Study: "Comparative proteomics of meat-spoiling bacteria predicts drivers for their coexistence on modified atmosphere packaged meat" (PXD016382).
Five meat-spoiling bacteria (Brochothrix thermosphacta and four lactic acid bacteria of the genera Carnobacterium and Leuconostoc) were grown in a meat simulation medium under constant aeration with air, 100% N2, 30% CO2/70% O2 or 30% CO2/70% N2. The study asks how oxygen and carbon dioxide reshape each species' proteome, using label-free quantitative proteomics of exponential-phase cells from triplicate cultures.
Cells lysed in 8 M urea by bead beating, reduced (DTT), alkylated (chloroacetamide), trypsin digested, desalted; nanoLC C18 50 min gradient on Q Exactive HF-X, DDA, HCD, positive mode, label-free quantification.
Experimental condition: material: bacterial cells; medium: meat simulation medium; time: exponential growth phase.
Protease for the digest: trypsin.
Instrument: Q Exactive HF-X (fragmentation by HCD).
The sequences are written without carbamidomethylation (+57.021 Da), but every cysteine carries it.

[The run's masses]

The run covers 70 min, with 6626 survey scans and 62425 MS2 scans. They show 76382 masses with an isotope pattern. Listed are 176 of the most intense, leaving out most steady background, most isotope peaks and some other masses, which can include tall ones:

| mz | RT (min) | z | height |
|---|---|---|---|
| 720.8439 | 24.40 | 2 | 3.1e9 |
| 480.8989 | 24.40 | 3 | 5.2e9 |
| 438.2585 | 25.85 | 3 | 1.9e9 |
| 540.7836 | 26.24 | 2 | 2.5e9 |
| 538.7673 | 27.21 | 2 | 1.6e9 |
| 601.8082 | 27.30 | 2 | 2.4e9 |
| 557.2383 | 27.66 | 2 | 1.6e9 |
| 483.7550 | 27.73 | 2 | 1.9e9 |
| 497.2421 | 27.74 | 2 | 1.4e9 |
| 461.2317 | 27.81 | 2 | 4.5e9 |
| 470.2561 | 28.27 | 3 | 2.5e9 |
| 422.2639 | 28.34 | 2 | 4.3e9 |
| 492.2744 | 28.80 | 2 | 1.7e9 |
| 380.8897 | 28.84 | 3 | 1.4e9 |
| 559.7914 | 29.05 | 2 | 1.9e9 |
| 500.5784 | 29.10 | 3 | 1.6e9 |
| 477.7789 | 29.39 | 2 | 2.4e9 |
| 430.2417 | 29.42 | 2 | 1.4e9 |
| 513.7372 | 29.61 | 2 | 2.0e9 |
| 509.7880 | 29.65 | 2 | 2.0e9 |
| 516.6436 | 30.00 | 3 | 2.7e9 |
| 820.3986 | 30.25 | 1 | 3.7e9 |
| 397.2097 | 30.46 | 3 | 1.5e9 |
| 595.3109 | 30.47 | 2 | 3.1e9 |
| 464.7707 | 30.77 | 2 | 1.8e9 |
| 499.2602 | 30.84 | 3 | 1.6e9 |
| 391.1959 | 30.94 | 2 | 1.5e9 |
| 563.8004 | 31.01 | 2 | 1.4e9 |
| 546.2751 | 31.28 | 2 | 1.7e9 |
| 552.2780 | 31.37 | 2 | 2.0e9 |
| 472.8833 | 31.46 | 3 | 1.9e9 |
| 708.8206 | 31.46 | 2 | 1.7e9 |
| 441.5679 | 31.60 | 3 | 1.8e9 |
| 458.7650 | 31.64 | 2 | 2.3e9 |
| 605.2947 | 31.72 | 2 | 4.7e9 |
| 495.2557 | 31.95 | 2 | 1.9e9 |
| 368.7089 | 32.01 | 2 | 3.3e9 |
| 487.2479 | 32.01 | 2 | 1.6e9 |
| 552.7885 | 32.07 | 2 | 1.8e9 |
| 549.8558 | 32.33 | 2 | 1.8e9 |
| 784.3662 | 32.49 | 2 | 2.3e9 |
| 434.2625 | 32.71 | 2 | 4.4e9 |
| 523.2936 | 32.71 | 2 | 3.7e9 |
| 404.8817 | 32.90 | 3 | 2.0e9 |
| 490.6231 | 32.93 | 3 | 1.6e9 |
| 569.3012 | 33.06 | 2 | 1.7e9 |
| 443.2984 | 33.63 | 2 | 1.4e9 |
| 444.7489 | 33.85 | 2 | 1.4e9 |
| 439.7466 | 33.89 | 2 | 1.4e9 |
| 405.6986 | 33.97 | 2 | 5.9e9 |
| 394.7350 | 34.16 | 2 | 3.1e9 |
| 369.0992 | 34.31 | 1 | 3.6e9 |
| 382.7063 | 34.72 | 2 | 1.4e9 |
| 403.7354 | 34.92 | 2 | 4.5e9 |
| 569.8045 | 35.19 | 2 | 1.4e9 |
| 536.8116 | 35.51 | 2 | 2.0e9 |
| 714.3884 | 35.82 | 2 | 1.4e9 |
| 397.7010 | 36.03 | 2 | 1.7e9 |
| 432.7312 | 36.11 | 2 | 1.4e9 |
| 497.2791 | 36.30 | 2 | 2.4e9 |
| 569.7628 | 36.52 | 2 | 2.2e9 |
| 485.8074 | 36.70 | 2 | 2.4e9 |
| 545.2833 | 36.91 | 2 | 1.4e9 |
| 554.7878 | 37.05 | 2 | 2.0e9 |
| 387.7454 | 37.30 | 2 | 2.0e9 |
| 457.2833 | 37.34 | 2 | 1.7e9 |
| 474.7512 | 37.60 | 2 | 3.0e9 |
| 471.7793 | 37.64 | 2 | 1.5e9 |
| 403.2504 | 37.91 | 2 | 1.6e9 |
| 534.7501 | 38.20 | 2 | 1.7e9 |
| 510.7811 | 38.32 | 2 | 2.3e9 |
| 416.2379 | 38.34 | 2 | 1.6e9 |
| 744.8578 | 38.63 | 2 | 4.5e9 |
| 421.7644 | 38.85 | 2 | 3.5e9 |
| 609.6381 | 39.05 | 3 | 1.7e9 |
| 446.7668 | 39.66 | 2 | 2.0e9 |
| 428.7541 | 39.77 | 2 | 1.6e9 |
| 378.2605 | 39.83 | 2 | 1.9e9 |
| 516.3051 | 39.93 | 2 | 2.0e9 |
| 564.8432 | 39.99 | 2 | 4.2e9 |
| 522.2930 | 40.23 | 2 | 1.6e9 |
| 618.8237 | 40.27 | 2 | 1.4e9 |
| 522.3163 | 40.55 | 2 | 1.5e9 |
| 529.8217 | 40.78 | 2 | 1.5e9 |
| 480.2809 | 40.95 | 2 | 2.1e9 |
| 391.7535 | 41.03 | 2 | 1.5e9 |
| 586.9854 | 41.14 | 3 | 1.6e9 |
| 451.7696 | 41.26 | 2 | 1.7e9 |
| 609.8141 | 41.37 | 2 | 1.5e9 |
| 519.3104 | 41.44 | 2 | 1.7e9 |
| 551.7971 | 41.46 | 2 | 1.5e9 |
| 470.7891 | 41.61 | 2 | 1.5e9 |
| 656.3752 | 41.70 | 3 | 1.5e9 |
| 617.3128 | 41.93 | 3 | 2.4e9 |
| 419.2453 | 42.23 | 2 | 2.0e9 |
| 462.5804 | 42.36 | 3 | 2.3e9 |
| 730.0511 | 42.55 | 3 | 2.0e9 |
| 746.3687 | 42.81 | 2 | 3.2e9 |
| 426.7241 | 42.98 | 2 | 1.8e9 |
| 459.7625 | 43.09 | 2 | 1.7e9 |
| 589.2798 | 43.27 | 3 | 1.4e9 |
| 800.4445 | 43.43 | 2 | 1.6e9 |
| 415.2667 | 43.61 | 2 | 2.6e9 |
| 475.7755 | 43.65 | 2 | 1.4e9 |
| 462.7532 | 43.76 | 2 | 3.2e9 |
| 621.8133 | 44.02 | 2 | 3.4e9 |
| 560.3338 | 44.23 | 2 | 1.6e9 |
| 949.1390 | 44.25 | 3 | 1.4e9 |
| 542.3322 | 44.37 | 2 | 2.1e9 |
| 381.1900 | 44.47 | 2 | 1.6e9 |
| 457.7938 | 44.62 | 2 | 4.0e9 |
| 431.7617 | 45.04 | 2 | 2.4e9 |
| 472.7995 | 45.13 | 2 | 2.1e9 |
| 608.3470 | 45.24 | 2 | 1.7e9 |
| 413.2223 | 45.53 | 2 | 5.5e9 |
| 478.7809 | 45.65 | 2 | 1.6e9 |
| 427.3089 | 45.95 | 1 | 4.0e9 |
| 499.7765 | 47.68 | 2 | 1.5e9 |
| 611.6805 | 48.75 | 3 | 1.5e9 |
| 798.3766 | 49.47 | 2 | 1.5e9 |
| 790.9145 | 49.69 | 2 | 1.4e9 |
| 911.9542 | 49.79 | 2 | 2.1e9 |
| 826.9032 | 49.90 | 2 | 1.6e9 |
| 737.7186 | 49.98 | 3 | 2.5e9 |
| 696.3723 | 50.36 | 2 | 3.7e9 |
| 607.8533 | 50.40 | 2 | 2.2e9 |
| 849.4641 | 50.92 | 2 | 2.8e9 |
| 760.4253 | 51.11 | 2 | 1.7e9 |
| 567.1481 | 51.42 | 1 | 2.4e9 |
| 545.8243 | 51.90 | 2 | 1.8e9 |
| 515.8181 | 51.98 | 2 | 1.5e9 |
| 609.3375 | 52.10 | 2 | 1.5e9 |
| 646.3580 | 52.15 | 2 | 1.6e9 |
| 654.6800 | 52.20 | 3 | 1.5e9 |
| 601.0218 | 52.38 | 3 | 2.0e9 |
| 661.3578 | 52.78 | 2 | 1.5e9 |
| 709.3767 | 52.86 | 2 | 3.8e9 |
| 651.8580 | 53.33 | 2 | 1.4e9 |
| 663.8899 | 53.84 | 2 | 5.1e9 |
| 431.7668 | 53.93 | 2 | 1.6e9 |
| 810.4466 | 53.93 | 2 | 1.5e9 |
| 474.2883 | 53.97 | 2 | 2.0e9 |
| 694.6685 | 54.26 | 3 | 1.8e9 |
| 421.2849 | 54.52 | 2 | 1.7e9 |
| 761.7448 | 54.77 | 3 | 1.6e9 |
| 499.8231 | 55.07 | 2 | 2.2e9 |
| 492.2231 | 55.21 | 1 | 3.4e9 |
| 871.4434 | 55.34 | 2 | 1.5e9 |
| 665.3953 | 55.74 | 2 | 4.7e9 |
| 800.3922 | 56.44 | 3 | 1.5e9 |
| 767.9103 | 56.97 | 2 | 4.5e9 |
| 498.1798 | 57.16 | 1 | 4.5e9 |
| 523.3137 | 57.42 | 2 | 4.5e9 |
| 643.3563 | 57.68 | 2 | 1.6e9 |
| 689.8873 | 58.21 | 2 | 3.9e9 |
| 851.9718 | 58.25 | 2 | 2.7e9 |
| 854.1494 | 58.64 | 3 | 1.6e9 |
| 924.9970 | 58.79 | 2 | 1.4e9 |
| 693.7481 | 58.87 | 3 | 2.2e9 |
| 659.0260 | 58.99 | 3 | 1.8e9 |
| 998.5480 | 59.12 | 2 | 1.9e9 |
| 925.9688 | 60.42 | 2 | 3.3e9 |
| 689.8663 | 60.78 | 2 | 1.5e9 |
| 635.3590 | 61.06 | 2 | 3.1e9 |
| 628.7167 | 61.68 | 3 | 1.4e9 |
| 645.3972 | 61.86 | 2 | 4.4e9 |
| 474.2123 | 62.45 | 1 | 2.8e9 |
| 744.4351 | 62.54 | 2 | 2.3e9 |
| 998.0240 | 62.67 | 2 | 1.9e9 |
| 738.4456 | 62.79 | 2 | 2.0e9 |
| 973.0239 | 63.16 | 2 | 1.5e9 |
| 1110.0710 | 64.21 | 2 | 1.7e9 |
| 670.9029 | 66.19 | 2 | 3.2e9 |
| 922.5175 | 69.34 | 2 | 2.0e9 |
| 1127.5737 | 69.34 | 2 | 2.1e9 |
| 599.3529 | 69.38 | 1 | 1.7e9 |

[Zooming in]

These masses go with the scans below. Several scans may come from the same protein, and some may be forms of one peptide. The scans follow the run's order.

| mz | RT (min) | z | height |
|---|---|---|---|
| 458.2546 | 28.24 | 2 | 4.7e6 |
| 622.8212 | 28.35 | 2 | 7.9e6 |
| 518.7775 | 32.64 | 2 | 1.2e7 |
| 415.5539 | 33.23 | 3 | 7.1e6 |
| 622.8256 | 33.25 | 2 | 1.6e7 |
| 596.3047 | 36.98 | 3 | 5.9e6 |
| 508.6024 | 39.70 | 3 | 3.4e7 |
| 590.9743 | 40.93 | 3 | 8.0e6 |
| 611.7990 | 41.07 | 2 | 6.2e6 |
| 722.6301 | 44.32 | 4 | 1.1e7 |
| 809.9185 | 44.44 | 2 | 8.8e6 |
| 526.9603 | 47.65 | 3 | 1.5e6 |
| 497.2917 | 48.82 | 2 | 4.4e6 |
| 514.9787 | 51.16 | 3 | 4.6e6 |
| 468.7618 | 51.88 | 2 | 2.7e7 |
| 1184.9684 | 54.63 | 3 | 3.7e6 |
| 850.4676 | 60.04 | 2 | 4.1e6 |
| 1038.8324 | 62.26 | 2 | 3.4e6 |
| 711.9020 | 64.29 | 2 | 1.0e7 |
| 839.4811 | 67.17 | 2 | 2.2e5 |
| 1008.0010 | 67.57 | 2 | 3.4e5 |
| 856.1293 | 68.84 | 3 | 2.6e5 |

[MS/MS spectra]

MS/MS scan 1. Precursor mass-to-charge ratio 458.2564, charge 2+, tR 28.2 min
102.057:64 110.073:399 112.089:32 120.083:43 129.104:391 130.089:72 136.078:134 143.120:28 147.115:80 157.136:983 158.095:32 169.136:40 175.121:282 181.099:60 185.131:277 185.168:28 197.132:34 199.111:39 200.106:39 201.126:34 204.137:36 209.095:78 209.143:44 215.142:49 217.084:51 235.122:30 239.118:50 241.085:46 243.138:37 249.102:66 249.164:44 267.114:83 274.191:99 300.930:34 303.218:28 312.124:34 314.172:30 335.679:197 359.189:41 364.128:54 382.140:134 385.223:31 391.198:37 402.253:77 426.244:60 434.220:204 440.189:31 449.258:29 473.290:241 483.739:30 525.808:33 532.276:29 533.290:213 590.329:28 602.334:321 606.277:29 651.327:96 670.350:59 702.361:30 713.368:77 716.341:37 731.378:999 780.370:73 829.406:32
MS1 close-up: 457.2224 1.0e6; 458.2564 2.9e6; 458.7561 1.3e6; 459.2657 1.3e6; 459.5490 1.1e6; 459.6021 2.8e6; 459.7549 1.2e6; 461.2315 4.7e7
Fragment ions: Imm-E 102.057, Imm-R-NH3 112.089, a2 157.136, y1-NH3 158.095, y1 175.121, b2 185.131, AQ internal 200.106, IE-CO internal 215.142, IE internal 243.138, y2 274.191, b3 314.172, y3-NH3 385.223, y3 402.253, y4 473.290, y5 602.334, y6-H2O 713.368, y6 731.378
Best hit: AIEEAQVR (very high, 99%)
Protein: Amidase (RAK27_03620, A0AAW9K5X1)

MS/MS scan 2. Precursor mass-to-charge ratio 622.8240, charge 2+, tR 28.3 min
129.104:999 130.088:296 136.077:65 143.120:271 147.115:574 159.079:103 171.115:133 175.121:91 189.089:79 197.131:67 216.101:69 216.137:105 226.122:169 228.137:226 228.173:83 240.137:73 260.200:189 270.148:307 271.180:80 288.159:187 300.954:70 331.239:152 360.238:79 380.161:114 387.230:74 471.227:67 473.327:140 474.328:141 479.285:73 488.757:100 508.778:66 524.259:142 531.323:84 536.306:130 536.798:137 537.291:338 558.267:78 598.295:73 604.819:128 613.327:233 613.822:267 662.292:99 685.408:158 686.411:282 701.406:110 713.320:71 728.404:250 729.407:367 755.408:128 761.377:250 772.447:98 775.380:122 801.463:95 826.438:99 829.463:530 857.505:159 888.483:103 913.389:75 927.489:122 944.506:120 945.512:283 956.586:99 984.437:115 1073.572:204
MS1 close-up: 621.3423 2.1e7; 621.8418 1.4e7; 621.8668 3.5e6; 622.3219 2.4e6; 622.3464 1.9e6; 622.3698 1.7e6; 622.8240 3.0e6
Fragment ions: y1-H2O 129.104, y1-NH3 130.088, Imm-Y 136.077, y1 147.115, y2-H2O 216.137, y5 531.323, y10 2+ 536.798, prec-H2O 2+ 613.822, y7 701.406, y8 772.447
Best hit: DGHYAAVISPSK (high, 90%)
Protein: DUF1801 domain-containing protein (RAK27_01085, A0AAW9JX18)

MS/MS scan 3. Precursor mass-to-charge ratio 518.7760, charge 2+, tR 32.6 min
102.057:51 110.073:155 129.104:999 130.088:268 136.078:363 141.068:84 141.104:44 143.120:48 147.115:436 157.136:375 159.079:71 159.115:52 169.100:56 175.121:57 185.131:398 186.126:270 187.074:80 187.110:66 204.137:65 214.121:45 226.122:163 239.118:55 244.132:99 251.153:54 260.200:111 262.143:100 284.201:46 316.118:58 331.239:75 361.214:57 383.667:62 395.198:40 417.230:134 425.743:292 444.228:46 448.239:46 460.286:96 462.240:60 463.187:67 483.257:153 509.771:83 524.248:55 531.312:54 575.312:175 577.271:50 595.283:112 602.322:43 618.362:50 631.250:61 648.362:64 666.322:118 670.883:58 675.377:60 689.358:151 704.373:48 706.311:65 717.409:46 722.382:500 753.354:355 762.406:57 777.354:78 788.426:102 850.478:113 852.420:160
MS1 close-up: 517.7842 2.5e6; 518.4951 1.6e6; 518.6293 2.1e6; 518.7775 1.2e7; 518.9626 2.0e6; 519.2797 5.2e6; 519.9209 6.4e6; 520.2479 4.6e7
Fragment ions: Imm-E 102.057, y1-H2O 129.104, y1-NH3 130.088, y1 147.115, a2 159.079, b2 187.074, y2 260.200, DEA internal 316.118, y3 331.239, y7-NH3 2+ 417.230, y7 2+ 425.743, b4-H2O 444.228, y4 460.286, b4 462.240, FDEA internal 463.187, y8 2+ 483.257, prec-H2O 2+ 509.771, y5 575.312, b5 577.271, y6-H2O 704.373, b6 706.311, y6 722.382, b7 777.354, y7 850.478
Best hit: ADKFDEALK (very high, 99%)
Protein: TPM domain-containing protein (RAK27_04940, A0AAW9K3P4)
Likely also present: ALVSAAEM(ox)TK (2+), giving b2 185.131, b3 284.201, y4 524.248, y5 595.283, y6 666.322, y7 753.354, y8 852.420

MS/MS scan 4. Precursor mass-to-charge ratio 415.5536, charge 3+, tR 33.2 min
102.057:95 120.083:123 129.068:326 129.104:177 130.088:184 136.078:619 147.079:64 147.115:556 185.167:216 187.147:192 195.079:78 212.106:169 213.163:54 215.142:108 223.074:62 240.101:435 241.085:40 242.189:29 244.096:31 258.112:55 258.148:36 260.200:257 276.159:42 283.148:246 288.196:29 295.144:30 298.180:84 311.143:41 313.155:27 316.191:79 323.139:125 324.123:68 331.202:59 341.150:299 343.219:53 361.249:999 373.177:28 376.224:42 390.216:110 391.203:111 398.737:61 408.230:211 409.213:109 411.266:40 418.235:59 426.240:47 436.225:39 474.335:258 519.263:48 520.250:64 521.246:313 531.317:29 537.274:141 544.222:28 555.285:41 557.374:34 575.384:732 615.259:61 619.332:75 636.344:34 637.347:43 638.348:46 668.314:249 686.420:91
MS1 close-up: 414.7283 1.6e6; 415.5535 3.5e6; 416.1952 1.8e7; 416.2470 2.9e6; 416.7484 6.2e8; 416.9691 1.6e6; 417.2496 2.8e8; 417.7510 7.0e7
Fragment ions: y1-H2O 129.104, y1-NH3 130.088, Imm-Y 136.078, y1 147.115, y3 331.202, y4 418.235, y5 531.317, b5 544.222, b6 615.259
Best hit: DGHYAAVISPSK (very high, 99%)
Protein: DUF1801 domain-containing protein (RAK27_01085, A0AAW9JX18)

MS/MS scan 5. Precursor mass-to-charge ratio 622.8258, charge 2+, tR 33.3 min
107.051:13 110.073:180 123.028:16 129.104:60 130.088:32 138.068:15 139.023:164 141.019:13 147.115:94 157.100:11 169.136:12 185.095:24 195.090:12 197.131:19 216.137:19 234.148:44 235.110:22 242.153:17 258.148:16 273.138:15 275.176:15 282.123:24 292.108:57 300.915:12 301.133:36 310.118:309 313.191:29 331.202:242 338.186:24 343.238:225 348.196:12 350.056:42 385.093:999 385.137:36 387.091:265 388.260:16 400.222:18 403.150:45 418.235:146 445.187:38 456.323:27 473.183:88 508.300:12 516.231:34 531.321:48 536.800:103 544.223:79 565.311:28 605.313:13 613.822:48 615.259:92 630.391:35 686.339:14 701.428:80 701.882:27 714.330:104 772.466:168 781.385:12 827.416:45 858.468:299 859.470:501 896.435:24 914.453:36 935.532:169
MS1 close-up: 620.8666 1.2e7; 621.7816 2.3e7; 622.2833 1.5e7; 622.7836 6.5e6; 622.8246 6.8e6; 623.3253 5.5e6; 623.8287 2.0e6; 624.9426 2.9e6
The same neutral mass as scan 4, at another charge and at about the same time. The peaks in common include scan 4's b5, b6, y1, y3, y4 and y5.
Fragment ions: Imm-H 110.073, y1-H2O 129.104, y1-NH3 130.088, y1 147.115, SP-CO internal 157.100, SP internal 185.095, GH internal 195.090, y2-H2O 216.137, y2 234.148, YA internal 235.110, AAV internal 242.153, HY-CO internal 273.138, a3 282.123, b3-H2O 292.108, HY internal 301.133, b3 310.118, y3-H2O 313.191, y3 331.202, y4-H2O 400.222, y4 418.235, a4 445.187, b4 473.183, y5 531.321, y10 2+ 536.800, b5 544.223, y11 2+ 565.311, prec-H2O 2+ 613.822, b6 615.259, y6 630.391, a7 686.339, y7 701.428, b7 714.330, y8 772.466, b8 827.416, b9-H2O 896.435, b9 914.453, y9 935.532
Best hit: DGHYAAVISPSK (very high, 99%)
Protein: DUF1801 domain-containing protein (RAK27_01085, A0AAW9JX18)

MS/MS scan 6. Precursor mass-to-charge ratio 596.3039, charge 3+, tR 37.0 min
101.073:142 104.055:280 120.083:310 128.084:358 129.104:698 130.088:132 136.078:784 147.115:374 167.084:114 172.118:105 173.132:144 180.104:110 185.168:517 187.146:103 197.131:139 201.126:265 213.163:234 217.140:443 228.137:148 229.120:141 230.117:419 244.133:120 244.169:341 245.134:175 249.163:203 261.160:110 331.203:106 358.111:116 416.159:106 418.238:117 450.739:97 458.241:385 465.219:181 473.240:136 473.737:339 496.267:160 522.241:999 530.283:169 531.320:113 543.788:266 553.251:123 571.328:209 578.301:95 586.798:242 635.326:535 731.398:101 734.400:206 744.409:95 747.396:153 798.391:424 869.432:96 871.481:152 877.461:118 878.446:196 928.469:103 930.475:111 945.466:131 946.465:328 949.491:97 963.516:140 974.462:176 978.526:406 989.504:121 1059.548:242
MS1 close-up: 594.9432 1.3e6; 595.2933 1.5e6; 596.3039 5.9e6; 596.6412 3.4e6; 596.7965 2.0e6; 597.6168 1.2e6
Fragment ions: Imm-Q 101.073, Imm-M 104.055, Imm-F 120.083, y1-H2O 129.104, y1-NH3 130.088, Imm-Y 136.078, y1 147.115, a2 201.126, LGG internal 228.137, b2 229.120, y2-NH3 244.133, y2 261.160, b8-H2O 2+ 450.739, y5-CH4SO 458.241, y4 465.219, y5 522.241, y6-CH4SO 571.328, y6 635.326, y7 798.391, y8 869.432
Best hit: LDKFQGQTAYLGGM(ox)NK (very high, 99%)
Protein: 3-hydroxyacyl-[acyl-carrier-protein] dehydratase FabZ (fabZ, A0AAW9K3A8)

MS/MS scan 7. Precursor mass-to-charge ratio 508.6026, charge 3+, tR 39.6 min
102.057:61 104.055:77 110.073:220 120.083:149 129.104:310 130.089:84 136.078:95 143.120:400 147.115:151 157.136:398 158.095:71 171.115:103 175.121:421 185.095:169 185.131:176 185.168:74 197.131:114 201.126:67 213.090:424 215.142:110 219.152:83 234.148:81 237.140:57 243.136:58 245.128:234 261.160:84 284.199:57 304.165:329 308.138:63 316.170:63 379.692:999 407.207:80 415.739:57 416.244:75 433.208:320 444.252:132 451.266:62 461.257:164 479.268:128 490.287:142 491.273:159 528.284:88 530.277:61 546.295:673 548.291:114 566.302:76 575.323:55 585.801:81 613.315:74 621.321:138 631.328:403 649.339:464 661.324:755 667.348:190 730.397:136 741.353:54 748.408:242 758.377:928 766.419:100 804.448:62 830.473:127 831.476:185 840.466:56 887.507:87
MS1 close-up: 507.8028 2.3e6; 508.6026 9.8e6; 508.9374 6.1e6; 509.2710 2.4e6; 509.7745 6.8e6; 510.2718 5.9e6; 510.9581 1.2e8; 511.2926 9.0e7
Fragment ions: a1 102.057, Imm-H 110.073, y1-NH3 158.095, y1 175.121, PD-CO internal 185.095, VP internal 197.131, TV internal 201.126, PD internal 213.090, a2 215.142, VH internal 237.140, b2 243.136, y2 304.165, y6 2+ 379.692, y3 433.208, b4-H2O 461.257, b4 479.268, y4-H2O 528.284, y4 546.295, b5-H2O 548.291, b5 566.302, b6-H2O 649.339, y5 661.324, b6 667.348, y6-NH3 741.353, b7-H2O 748.408, y6 758.377, b7 766.419
Best hit: ELVHSTVPDIEER (very high, 99%)
Protein: DUF1801 domain-containing protein (RAK27_01085, A0AAW9JX18)

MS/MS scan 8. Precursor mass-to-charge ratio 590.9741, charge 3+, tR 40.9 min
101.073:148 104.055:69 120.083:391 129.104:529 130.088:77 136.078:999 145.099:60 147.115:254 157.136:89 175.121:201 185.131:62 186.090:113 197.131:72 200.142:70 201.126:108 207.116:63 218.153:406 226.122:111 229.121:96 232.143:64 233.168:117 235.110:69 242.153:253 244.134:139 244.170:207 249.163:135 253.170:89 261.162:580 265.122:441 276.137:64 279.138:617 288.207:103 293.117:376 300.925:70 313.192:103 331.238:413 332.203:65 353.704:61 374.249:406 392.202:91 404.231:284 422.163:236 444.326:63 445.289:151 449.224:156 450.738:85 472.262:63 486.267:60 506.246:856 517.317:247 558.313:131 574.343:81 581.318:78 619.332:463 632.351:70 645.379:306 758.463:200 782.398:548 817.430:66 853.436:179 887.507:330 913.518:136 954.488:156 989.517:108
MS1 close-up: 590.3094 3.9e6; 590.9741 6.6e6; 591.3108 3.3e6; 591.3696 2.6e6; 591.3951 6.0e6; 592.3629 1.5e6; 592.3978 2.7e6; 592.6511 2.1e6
Compared with scan 6, the neutral mass is about 15.99 Da lighter. Shared peaks include that scan's b2, y1 and y2. Shifted by that mass: that scan's y4 to 449.224, y5 to 506.246, y6 to 619.332, y7 to 782.398, y8 to 853.436.
Fragment ions: Imm-Q 101.073, Imm-M 104.055, Imm-F 120.083, y1-H2O 129.104, y1-NH3 130.088, Imm-Y 136.078, y1 147.115, a2 201.126, b2 229.121, b4-NH3 2+ 244.134, y2 261.162, y3 392.202, y4 449.224, b8-H2O 2+ 450.738, y5 506.246, y6 619.332, b5 632.351, y7 782.398, b7 817.430, y8 853.436, y9 954.488, b9 989.517
Best hit: LDKFQGQTAYLGGMNK (very high, 99%)
Protein: 3-hydroxyacyl-[acyl-carrier-protein] dehydratase FabZ (fabZ, A0AAW9K3A8)

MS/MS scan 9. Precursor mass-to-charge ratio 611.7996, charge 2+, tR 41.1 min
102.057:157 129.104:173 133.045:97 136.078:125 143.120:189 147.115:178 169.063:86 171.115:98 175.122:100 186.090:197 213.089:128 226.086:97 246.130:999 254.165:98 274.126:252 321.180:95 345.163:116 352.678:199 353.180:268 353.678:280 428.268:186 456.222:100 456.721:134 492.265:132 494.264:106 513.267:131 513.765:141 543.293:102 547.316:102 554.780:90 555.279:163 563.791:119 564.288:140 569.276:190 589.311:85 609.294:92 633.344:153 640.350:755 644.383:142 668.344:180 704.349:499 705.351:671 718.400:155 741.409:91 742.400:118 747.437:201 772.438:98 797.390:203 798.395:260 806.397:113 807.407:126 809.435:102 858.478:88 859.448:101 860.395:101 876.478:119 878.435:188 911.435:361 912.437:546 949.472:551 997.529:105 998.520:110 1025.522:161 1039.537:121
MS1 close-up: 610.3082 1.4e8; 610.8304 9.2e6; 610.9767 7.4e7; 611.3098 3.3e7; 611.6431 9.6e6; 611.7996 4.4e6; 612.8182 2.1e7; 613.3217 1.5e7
Fragment ions: y1-H2O 129.104, a1 133.045, y1 147.115, a2 246.130, b2 274.126, b3 345.163, y6 718.400, y7 878.435, y8 949.472
Best hit: CIACGLCQIK (high, 90%)
Protein: Ferredoxin (RAK27_17480, A0AAW9K779)

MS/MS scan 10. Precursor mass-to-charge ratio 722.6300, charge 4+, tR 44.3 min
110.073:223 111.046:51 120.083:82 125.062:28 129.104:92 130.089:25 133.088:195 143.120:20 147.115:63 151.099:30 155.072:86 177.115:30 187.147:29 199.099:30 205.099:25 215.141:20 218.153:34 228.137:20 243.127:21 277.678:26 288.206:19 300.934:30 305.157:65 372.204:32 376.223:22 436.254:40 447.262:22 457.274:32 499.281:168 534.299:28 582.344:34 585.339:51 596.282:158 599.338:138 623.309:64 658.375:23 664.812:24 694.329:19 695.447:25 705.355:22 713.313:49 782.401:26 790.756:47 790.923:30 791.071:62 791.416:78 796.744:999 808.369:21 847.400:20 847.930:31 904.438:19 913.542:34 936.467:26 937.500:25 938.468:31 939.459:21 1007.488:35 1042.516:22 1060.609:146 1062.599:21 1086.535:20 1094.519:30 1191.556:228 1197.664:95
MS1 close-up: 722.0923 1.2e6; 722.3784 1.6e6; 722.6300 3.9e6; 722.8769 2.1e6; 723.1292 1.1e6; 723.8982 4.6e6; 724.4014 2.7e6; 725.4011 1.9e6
Fragment ions: nothing assigned
Best hit: no reliable match

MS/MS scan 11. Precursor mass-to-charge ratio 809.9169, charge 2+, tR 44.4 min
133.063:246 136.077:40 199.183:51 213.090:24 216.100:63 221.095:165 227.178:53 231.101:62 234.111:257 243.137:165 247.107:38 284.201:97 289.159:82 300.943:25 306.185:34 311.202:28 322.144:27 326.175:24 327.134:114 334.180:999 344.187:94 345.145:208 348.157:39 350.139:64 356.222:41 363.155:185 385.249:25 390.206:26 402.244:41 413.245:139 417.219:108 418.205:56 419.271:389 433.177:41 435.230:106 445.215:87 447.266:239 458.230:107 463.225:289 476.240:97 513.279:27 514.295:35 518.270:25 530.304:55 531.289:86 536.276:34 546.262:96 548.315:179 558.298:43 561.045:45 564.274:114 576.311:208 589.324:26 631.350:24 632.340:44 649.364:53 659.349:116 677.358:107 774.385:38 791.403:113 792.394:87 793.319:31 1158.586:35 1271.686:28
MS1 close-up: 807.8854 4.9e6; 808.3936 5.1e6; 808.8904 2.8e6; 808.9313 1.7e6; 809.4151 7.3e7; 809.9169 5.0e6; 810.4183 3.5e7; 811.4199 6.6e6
Fragment ions: y1 133.063, y2 247.107, y3 348.157, b7 774.385, b11 1158.586, b12 1271.686
Best hit: KSEPFNASPSIITNN (high, 90%)
Protein: Ferredoxin (RAK27_17480, A0AAW9K779)

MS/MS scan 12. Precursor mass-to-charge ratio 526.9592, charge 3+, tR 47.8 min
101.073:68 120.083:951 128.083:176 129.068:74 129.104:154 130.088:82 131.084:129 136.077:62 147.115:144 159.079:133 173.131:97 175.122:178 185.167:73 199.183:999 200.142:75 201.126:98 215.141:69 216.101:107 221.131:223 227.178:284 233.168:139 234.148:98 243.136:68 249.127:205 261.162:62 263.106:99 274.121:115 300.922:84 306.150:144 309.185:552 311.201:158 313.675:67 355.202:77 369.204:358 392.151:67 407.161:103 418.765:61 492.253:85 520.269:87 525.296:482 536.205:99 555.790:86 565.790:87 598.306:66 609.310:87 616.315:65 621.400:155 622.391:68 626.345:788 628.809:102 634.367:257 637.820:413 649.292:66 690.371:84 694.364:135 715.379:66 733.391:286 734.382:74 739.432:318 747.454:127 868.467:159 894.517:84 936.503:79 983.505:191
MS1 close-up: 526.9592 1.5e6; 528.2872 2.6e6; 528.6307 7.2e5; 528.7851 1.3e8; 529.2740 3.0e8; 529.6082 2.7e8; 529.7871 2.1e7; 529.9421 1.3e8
Fragment ions: Imm-Q 101.073, Imm-F 120.083, y1-H2O 129.104, y1-NH3 130.088, y1 147.115, a2 173.131, b2 201.126, y2 234.148, y13 2+ 733.391
Best hit: ISEGQKVDFDLLSK (high, 90%)
Protein: DUF1801 domain-containing protein (RAK27_01085, A0AAW9JX18)

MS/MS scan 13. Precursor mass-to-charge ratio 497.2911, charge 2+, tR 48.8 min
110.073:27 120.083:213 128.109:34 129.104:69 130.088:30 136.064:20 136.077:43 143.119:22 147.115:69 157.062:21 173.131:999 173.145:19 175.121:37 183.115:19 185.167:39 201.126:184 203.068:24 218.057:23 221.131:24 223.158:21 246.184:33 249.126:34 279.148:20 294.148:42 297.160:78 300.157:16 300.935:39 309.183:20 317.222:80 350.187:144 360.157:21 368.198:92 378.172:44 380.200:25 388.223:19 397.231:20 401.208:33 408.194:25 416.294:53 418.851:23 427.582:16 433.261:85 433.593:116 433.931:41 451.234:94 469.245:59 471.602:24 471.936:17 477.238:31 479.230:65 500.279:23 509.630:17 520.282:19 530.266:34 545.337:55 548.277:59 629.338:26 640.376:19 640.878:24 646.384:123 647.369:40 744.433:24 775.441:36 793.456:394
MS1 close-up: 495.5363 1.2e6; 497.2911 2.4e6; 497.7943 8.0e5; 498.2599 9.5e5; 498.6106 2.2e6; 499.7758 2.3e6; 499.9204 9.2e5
Fragment ions: Imm-F 120.083, y1-H2O 129.104, y1-NH3 130.088, y1 147.115, a2 173.131, b2-H2O 183.115, b2 201.126, FT-CO internal 221.131, y2 246.184, FT internal 249.126, EVA internal 300.157, y3 317.222, FTE-H2O internal 360.157, FTE internal 378.172, y7-H2O 2+ 388.223, y7 2+ 397.231, TEVA internal 401.208, y4 416.294, FTEV internal 477.238, y5 545.337, y6 646.384, y7-H2O 775.441, y7 793.456
Best hit: SIFTEVAVK (very high, 99%)
Protein: TPM domain-containing protein (RAK27_04940, A0AAW9K3P4)

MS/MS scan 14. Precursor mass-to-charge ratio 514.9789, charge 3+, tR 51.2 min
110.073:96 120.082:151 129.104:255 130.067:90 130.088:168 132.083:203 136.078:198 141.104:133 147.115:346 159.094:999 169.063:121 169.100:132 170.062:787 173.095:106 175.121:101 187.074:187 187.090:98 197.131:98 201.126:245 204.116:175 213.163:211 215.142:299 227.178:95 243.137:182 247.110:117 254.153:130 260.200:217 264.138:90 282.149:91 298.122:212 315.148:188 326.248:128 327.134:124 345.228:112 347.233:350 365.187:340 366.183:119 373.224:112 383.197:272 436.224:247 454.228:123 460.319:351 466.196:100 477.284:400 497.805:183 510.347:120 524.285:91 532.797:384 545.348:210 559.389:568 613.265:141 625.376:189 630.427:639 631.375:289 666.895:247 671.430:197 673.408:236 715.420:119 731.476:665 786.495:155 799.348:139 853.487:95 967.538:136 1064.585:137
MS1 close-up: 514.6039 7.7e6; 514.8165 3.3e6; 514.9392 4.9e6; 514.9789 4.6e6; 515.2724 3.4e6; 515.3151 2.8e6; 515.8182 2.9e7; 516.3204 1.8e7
Fragment ions: Imm-F 120.082, y1 175.121, y3 373.224, y14 3+ 477.284, b13-H2O 2+ 625.376, y12 2+ 631.375, y13 2+ 666.895, y6 671.430, y14 2+ 715.420
Best hit: IPASFSGLVGLKPTR (high, 90%)
Protein: Amidase (RAK27_03620, A0AAW9K5X1)
Likely also present: EGLTAVISIK (2+), giving y1 147.115, b2 187.074, y2 260.200, y3 347.233, y4 460.319, y5 559.389, y6 630.427, y7 731.476

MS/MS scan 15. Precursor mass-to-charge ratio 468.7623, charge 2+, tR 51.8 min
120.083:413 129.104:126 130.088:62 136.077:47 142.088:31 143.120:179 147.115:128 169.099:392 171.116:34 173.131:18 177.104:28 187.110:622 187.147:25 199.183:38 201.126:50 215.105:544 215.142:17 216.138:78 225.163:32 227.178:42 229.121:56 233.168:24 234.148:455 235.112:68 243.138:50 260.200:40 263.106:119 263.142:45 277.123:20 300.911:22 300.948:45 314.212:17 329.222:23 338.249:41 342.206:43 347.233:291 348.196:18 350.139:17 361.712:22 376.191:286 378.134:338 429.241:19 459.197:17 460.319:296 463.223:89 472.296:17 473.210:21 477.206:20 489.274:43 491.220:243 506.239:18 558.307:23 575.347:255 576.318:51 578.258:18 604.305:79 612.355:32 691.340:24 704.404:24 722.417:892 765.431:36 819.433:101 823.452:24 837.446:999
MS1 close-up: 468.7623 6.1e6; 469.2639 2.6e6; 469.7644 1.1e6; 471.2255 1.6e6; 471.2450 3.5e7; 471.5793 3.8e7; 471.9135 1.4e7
Fragment ions: Imm-F 120.083, y1-H2O 129.104, y1-NH3 130.088, y1 147.115, LS-CO internal 173.131, a2 187.110, LL-CO internal 199.183, LS internal 201.126, b2 215.105, y2-H2O 216.138, LL internal 227.178, DL internal 229.121, y2 234.148, DF-CO internal 235.112, DF internal 263.106, LLS internal 314.212, y3-H2O 329.222, DLL internal 342.206, y3 347.233, y6 2+ 361.712, FDL internal 376.191, DFD internal 378.134, DLLS internal 429.241, b4-H2O 459.197, y4 460.319, b4 477.206, FDLL internal 489.274, DFDL internal 491.220, y5 575.347, y6-H2O 704.404, y6 722.417, y7-H2O 819.433, y7 837.446
Best hit: VDFDLLSK (very high, 99%)
Protein: DUF1801 domain-containing protein (RAK27_01085, A0AAW9JX18)

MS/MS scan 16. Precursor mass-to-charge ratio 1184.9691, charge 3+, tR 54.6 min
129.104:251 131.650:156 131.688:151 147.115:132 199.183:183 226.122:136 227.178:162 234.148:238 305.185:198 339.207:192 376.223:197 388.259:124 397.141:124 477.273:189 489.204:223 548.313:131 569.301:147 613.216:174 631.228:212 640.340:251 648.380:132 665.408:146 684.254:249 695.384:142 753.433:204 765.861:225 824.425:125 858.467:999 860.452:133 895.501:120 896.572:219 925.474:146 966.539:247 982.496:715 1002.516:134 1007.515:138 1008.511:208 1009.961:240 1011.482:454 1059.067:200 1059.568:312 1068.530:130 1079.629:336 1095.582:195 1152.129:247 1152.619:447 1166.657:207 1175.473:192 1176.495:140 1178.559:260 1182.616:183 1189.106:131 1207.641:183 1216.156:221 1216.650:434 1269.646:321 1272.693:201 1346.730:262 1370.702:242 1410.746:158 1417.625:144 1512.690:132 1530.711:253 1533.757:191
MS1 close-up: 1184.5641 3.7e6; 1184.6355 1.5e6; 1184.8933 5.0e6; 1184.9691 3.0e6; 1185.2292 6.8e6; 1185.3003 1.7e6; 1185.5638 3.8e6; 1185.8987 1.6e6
Fragment ions: y1-H2O 129.104, y1 147.115, a2 199.183, b2 227.178, y4 388.259, b8 860.452, y9 896.572, b9 1007.515, b9 M+1 1008.511, y19 2+ 1059.067, y19 2+ M+1 1059.568, y21 2+ 1152.129, y22-NH3 2+ 1207.641, y22 2+ 1216.156, y22 2+ M+1 1216.650, y23 2+ 1272.693
Best hit: ILSSTTEQFIQSVNNNYQQTTEKPQIAVAAVK at M+2 (moderate, 65%); alternatively ILSSTTEQFIQSVNNN(deam)YQQTTEKPQIAVAAVK at M+1 (very low, 5%); alternatively ILSSTTEQFIQSVNN(deam)NYQQTTEKPQIAVAAVK at M+1 (very low, 5%); alternatively anything else (very low, 25%)
Either deamidation, or the instrument picked a heavier isotope.
Protein: TPM domain-containing protein (RAK27_04940, A0AAW9K3P4), if the peptide is right

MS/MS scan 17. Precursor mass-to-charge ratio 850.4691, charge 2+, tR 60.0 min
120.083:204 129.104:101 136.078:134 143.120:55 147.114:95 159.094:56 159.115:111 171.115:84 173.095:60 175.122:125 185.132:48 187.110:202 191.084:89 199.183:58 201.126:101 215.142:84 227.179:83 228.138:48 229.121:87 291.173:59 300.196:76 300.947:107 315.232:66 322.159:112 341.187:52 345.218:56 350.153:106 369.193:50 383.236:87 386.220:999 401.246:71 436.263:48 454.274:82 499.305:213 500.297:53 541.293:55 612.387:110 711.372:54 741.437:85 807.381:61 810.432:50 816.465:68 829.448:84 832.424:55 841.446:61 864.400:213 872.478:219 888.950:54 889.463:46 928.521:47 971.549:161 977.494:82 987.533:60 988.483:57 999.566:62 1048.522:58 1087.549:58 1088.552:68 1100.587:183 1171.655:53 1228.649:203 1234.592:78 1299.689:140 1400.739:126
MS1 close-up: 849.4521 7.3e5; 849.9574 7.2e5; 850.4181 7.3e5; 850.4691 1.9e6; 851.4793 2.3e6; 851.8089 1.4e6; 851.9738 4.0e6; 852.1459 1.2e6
Fragment ions: a2 159.115, TA internal 173.095, y1 175.122, b2 187.110, LI-CO internal 199.183, EV-CO internal 201.126, LT internal 215.142, LI internal 227.179, EV internal 229.121, b3 300.196, y3-NH3 369.193, b4-H2O 383.236, y3 386.220, b4 401.246, b5-H2O 454.274, y4 499.305, y5 612.387, b7-H2O 711.372, y6 741.437, y7 872.478, y8 971.549, b10 1088.552, y9 1100.587, y10 1228.649, y11 1299.689, y12 1400.739
Best hit: SVLTAQEVMELIPNR (very high, 99%)
Protein: 3-hydroxyacyl-[acyl-carrier-protein] dehydratase FabZ (fabZ, A0AAW9K3A8)

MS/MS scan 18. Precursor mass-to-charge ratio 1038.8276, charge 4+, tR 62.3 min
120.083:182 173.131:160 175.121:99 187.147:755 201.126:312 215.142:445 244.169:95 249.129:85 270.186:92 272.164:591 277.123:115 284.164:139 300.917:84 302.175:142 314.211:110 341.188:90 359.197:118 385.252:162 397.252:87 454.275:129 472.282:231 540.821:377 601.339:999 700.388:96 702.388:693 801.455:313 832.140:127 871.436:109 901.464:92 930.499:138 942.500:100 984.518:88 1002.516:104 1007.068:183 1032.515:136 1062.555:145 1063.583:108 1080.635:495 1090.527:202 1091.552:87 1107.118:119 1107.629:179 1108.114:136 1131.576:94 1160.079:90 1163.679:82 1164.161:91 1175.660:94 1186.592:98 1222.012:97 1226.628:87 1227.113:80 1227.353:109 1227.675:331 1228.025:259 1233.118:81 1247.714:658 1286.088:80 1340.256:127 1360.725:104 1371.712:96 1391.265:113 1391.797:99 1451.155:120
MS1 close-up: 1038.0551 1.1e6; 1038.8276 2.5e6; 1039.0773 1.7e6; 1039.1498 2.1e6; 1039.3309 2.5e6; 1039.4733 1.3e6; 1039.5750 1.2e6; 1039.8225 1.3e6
Fragment ions: Imm-F 120.083, a2 173.131, b2 201.126, y2 244.169, b3 272.164, ISL internal 314.211, b4 385.252, b5-H2O 454.275, b5 472.282, y10 2+ 540.821, y6 700.388, y24 3+ 832.140, y19 2+ 1007.068, y10 1080.635, y21 2+ 1107.118, y21 2+ M+1 1107.629, y22 2+ 1163.679, y35 3+ 1227.353, y24 2+ 1247.714, y26 2+ 1340.256
Best hit: SLALSPFTQQANLTGQPAISLPTHIAENGLPLGIHFTAPK at M+1 (moderate, 75%); alternatively SLALSPFTQQAN(deam)LTGQPAISLPTHIAENGLPLGIHFTAPK (very low, 5%); alternatively anything else (very low, 20%)
Either deamidation, or the instrument picked a heavier isotope.
Protein: Amidase (RAK27_03620, A0AAW9K5X1)

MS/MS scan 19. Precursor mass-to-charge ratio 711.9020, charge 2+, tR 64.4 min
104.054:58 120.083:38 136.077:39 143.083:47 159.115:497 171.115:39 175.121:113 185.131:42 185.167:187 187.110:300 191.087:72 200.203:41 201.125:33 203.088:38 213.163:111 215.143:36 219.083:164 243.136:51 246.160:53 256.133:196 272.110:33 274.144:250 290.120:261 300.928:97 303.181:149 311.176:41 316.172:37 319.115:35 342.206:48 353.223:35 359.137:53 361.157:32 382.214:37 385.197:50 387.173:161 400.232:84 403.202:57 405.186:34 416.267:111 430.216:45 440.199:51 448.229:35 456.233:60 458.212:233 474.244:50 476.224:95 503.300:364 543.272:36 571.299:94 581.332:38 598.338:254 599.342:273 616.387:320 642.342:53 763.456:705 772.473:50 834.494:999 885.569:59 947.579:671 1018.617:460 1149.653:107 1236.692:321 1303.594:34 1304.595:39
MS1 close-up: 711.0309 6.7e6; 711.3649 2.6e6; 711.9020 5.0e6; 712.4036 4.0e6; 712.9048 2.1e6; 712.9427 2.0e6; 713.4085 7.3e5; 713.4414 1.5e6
Fragment ions: nothing assigned
Best hit: unknown

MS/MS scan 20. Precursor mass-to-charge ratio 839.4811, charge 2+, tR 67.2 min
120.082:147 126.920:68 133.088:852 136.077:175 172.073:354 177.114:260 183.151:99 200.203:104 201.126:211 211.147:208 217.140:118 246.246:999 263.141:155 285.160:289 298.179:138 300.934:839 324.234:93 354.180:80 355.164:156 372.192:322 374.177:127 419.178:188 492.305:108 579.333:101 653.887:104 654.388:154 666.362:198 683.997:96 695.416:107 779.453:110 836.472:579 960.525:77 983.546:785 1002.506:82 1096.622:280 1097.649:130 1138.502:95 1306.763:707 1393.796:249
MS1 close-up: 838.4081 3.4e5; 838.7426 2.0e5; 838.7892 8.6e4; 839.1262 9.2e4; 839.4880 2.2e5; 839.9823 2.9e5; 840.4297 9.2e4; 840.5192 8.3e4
Fragment ions: Imm-F 120.082, b2 172.073, PL-CO internal 183.151, IS internal 201.126, PL internal 211.147, b3 285.160, ISP internal 298.179, PLL internal 324.234, b4-H2O 354.180, b4-NH3 355.164, b4 372.192, y4 492.305, y5 579.333, y12 2+ 653.887, y12 2+ M+1 654.388, y6 666.362, b7 695.416, y7 779.453, y8 836.472, y9 983.546, y10 1096.622, y12 1306.763, y13 1393.796
Best hit: GNISPLLFGLSSGIFR (very high, 99%)
Protein: TPM domain-containing protein (RAK27_04940, A0AAW9K3P4)

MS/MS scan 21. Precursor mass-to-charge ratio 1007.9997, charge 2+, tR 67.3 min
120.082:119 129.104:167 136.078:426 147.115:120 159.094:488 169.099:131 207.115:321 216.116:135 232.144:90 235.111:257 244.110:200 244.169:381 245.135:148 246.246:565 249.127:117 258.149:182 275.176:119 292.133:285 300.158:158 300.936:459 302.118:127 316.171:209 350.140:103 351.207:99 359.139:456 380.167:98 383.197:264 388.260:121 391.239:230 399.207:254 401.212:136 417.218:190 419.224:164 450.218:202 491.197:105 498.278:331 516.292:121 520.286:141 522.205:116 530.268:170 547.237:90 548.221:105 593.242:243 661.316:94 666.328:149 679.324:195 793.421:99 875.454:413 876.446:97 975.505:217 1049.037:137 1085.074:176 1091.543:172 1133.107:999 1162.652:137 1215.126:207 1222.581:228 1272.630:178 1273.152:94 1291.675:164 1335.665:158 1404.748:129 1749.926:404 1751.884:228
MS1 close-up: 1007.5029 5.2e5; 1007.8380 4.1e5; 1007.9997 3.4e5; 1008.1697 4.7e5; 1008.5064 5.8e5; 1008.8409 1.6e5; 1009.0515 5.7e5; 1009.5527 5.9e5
Fragment ions: Imm-F 120.082, y1-H2O 129.104, y1 147.115, y2 244.169, b3 300.158, b4-H2O 383.197, y3 391.239, b4 401.212, y4 520.286, b5-H2O 530.268, b6-H2O 661.316, b6 679.324, y7 876.446, y9 1091.543, y10 1222.581, y11 1335.665
Best hit: DAITFMIMNTENIEFPK at M+1 (very high, 99%)
Protein: DUF1801 domain-containing protein (RAK27_01085, A0AAW9JX18)

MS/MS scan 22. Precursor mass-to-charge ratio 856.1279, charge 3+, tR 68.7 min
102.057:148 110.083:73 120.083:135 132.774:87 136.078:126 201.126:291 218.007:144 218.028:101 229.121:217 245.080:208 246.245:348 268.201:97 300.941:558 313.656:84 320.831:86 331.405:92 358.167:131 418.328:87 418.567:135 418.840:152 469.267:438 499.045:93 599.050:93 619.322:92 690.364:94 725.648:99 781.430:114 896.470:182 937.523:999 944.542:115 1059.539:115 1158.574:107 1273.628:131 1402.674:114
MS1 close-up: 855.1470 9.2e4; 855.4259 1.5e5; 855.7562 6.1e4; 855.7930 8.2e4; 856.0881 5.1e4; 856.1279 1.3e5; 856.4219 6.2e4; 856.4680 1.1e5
Fragment ions: Imm-E 102.057, Imm-F 120.083, Imm-Y 136.078, y4-NH3 2+ 201.126, ID internal 229.121, DE internal 245.080, DEL internal 358.167, y9 2+ 469.267, b6 781.430, b7 896.470, y9 937.523, b8 1059.539, b10 1273.628, b11 1402.674
Best hit: YPIFFIDYVDELIPGEHVVATK at M+1 (high, 85%); alternatively anything else (very low, 15%)
Protein: 3-hydroxyacyl-[acyl-carrier-protein] dehydratase FabZ (fabZ, A0AAW9K3A8)

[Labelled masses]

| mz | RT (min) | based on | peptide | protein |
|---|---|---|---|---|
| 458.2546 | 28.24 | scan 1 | AIEEAQVR | Amidase (A0AAW9K5X1) |
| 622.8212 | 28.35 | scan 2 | DGHYAAVISPSK | DUF1801 domain-containing protein (A0AAW9JX18) |
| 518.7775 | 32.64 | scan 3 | ADKFDEALK | TPM domain-containing protein (A0AAW9K3P4) |
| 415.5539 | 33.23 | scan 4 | DGHYAAVISPSK | DUF1801 domain-containing protein (A0AAW9JX18) |
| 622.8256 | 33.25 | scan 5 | DGHYAAVISPSK | DUF1801 domain-containing protein (A0AAW9JX18) |
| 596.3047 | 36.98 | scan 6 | LDKFQGQTAYLGGM(ox)NK | fabZ |
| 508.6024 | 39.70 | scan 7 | ELVHSTVPDIEER | DUF1801 domain-containing protein (A0AAW9JX18) |
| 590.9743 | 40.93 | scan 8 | LDKFQGQTAYLGGMNK | fabZ |
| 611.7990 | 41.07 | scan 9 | CIACGLCQIK | Ferredoxin (A0AAW9K779) |
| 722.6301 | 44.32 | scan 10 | unassigned | - |
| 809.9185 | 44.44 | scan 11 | KSEPFNASPSIITNN | Ferredoxin (A0AAW9K779) |
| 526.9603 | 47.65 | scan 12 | ISEGQKVDFDLLSK | DUF1801 domain-containing protein (A0AAW9JX18) |
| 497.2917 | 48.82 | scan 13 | SIFTEVAVK | TPM domain-containing protein (A0AAW9K3P4) |
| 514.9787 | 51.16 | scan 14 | IPASFSGLVGLKPTR | Amidase (A0AAW9K5X1) |
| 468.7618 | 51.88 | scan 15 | VDFDLLSK | DUF1801 domain-containing protein (A0AAW9JX18) |
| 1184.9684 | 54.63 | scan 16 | ILSSTTEQFIQSVNNNYQQTTEKPQIAVAAVK at M+2 (uncertain) | TPM domain-containing protein (A0AAW9K3P4), if the peptide is right |
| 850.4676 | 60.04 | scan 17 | SVLTAQEVMELIPNR | fabZ |
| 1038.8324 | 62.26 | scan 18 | SLALSPFTQQANLTGQPAISLPTHIAENGLPLGIHFTAPK at M+1 (uncertain) | Amidase (A0AAW9K5X1) |
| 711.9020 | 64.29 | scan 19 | unassigned | - |
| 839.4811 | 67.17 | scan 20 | GNISPLLFGLSSGIFR | TPM domain-containing protein (A0AAW9K3P4) |
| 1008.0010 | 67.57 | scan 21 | DAITFMIMNTENIEFPK at M+1 | DUF1801 domain-containing protein (A0AAW9JX18) |
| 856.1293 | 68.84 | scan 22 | YPIFFIDYVDELIPGEHVVATK at M+1 | fabZ |

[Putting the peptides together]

- Scans 1, 14 and 18: 3 peptides of Amidase (RAK27_03620, A0AAW9K5X1). These scans cover residues 49-56, 174-188 and 424-463 of its 486 residues.
- Scans 2, 4, 5, 7, 12, 15 and 21: 5 peptides of DUF1801 domain-containing protein (RAK27_01085, A0AAW9JX18). These scans cover residues 26-38, 49-77 and 90-103 of its 112 residues.
- Scans 3, 13 and 20: 3 peptides of TPM domain-containing protein (RAK27_04940, A0AAW9K3P4). These scans cover residues 150-167 and 230-245 of its 277 residues. Scan 16 may belong here too.
- Scans 6, 8, 17 and 22: 3 peptides of 3-hydroxyacyl-[acyl-carrier-protein] dehydratase FabZ (fabZ, A0AAW9K3A8). These scans cover residues 2-38 and 77-92 of its 143 residues.
- Scans 9 and 11: 2 peptides of Ferredoxin (RAK27_17480, A0AAW9K779). These scans cover residues 13-22 and 71-85 of its 85 residues.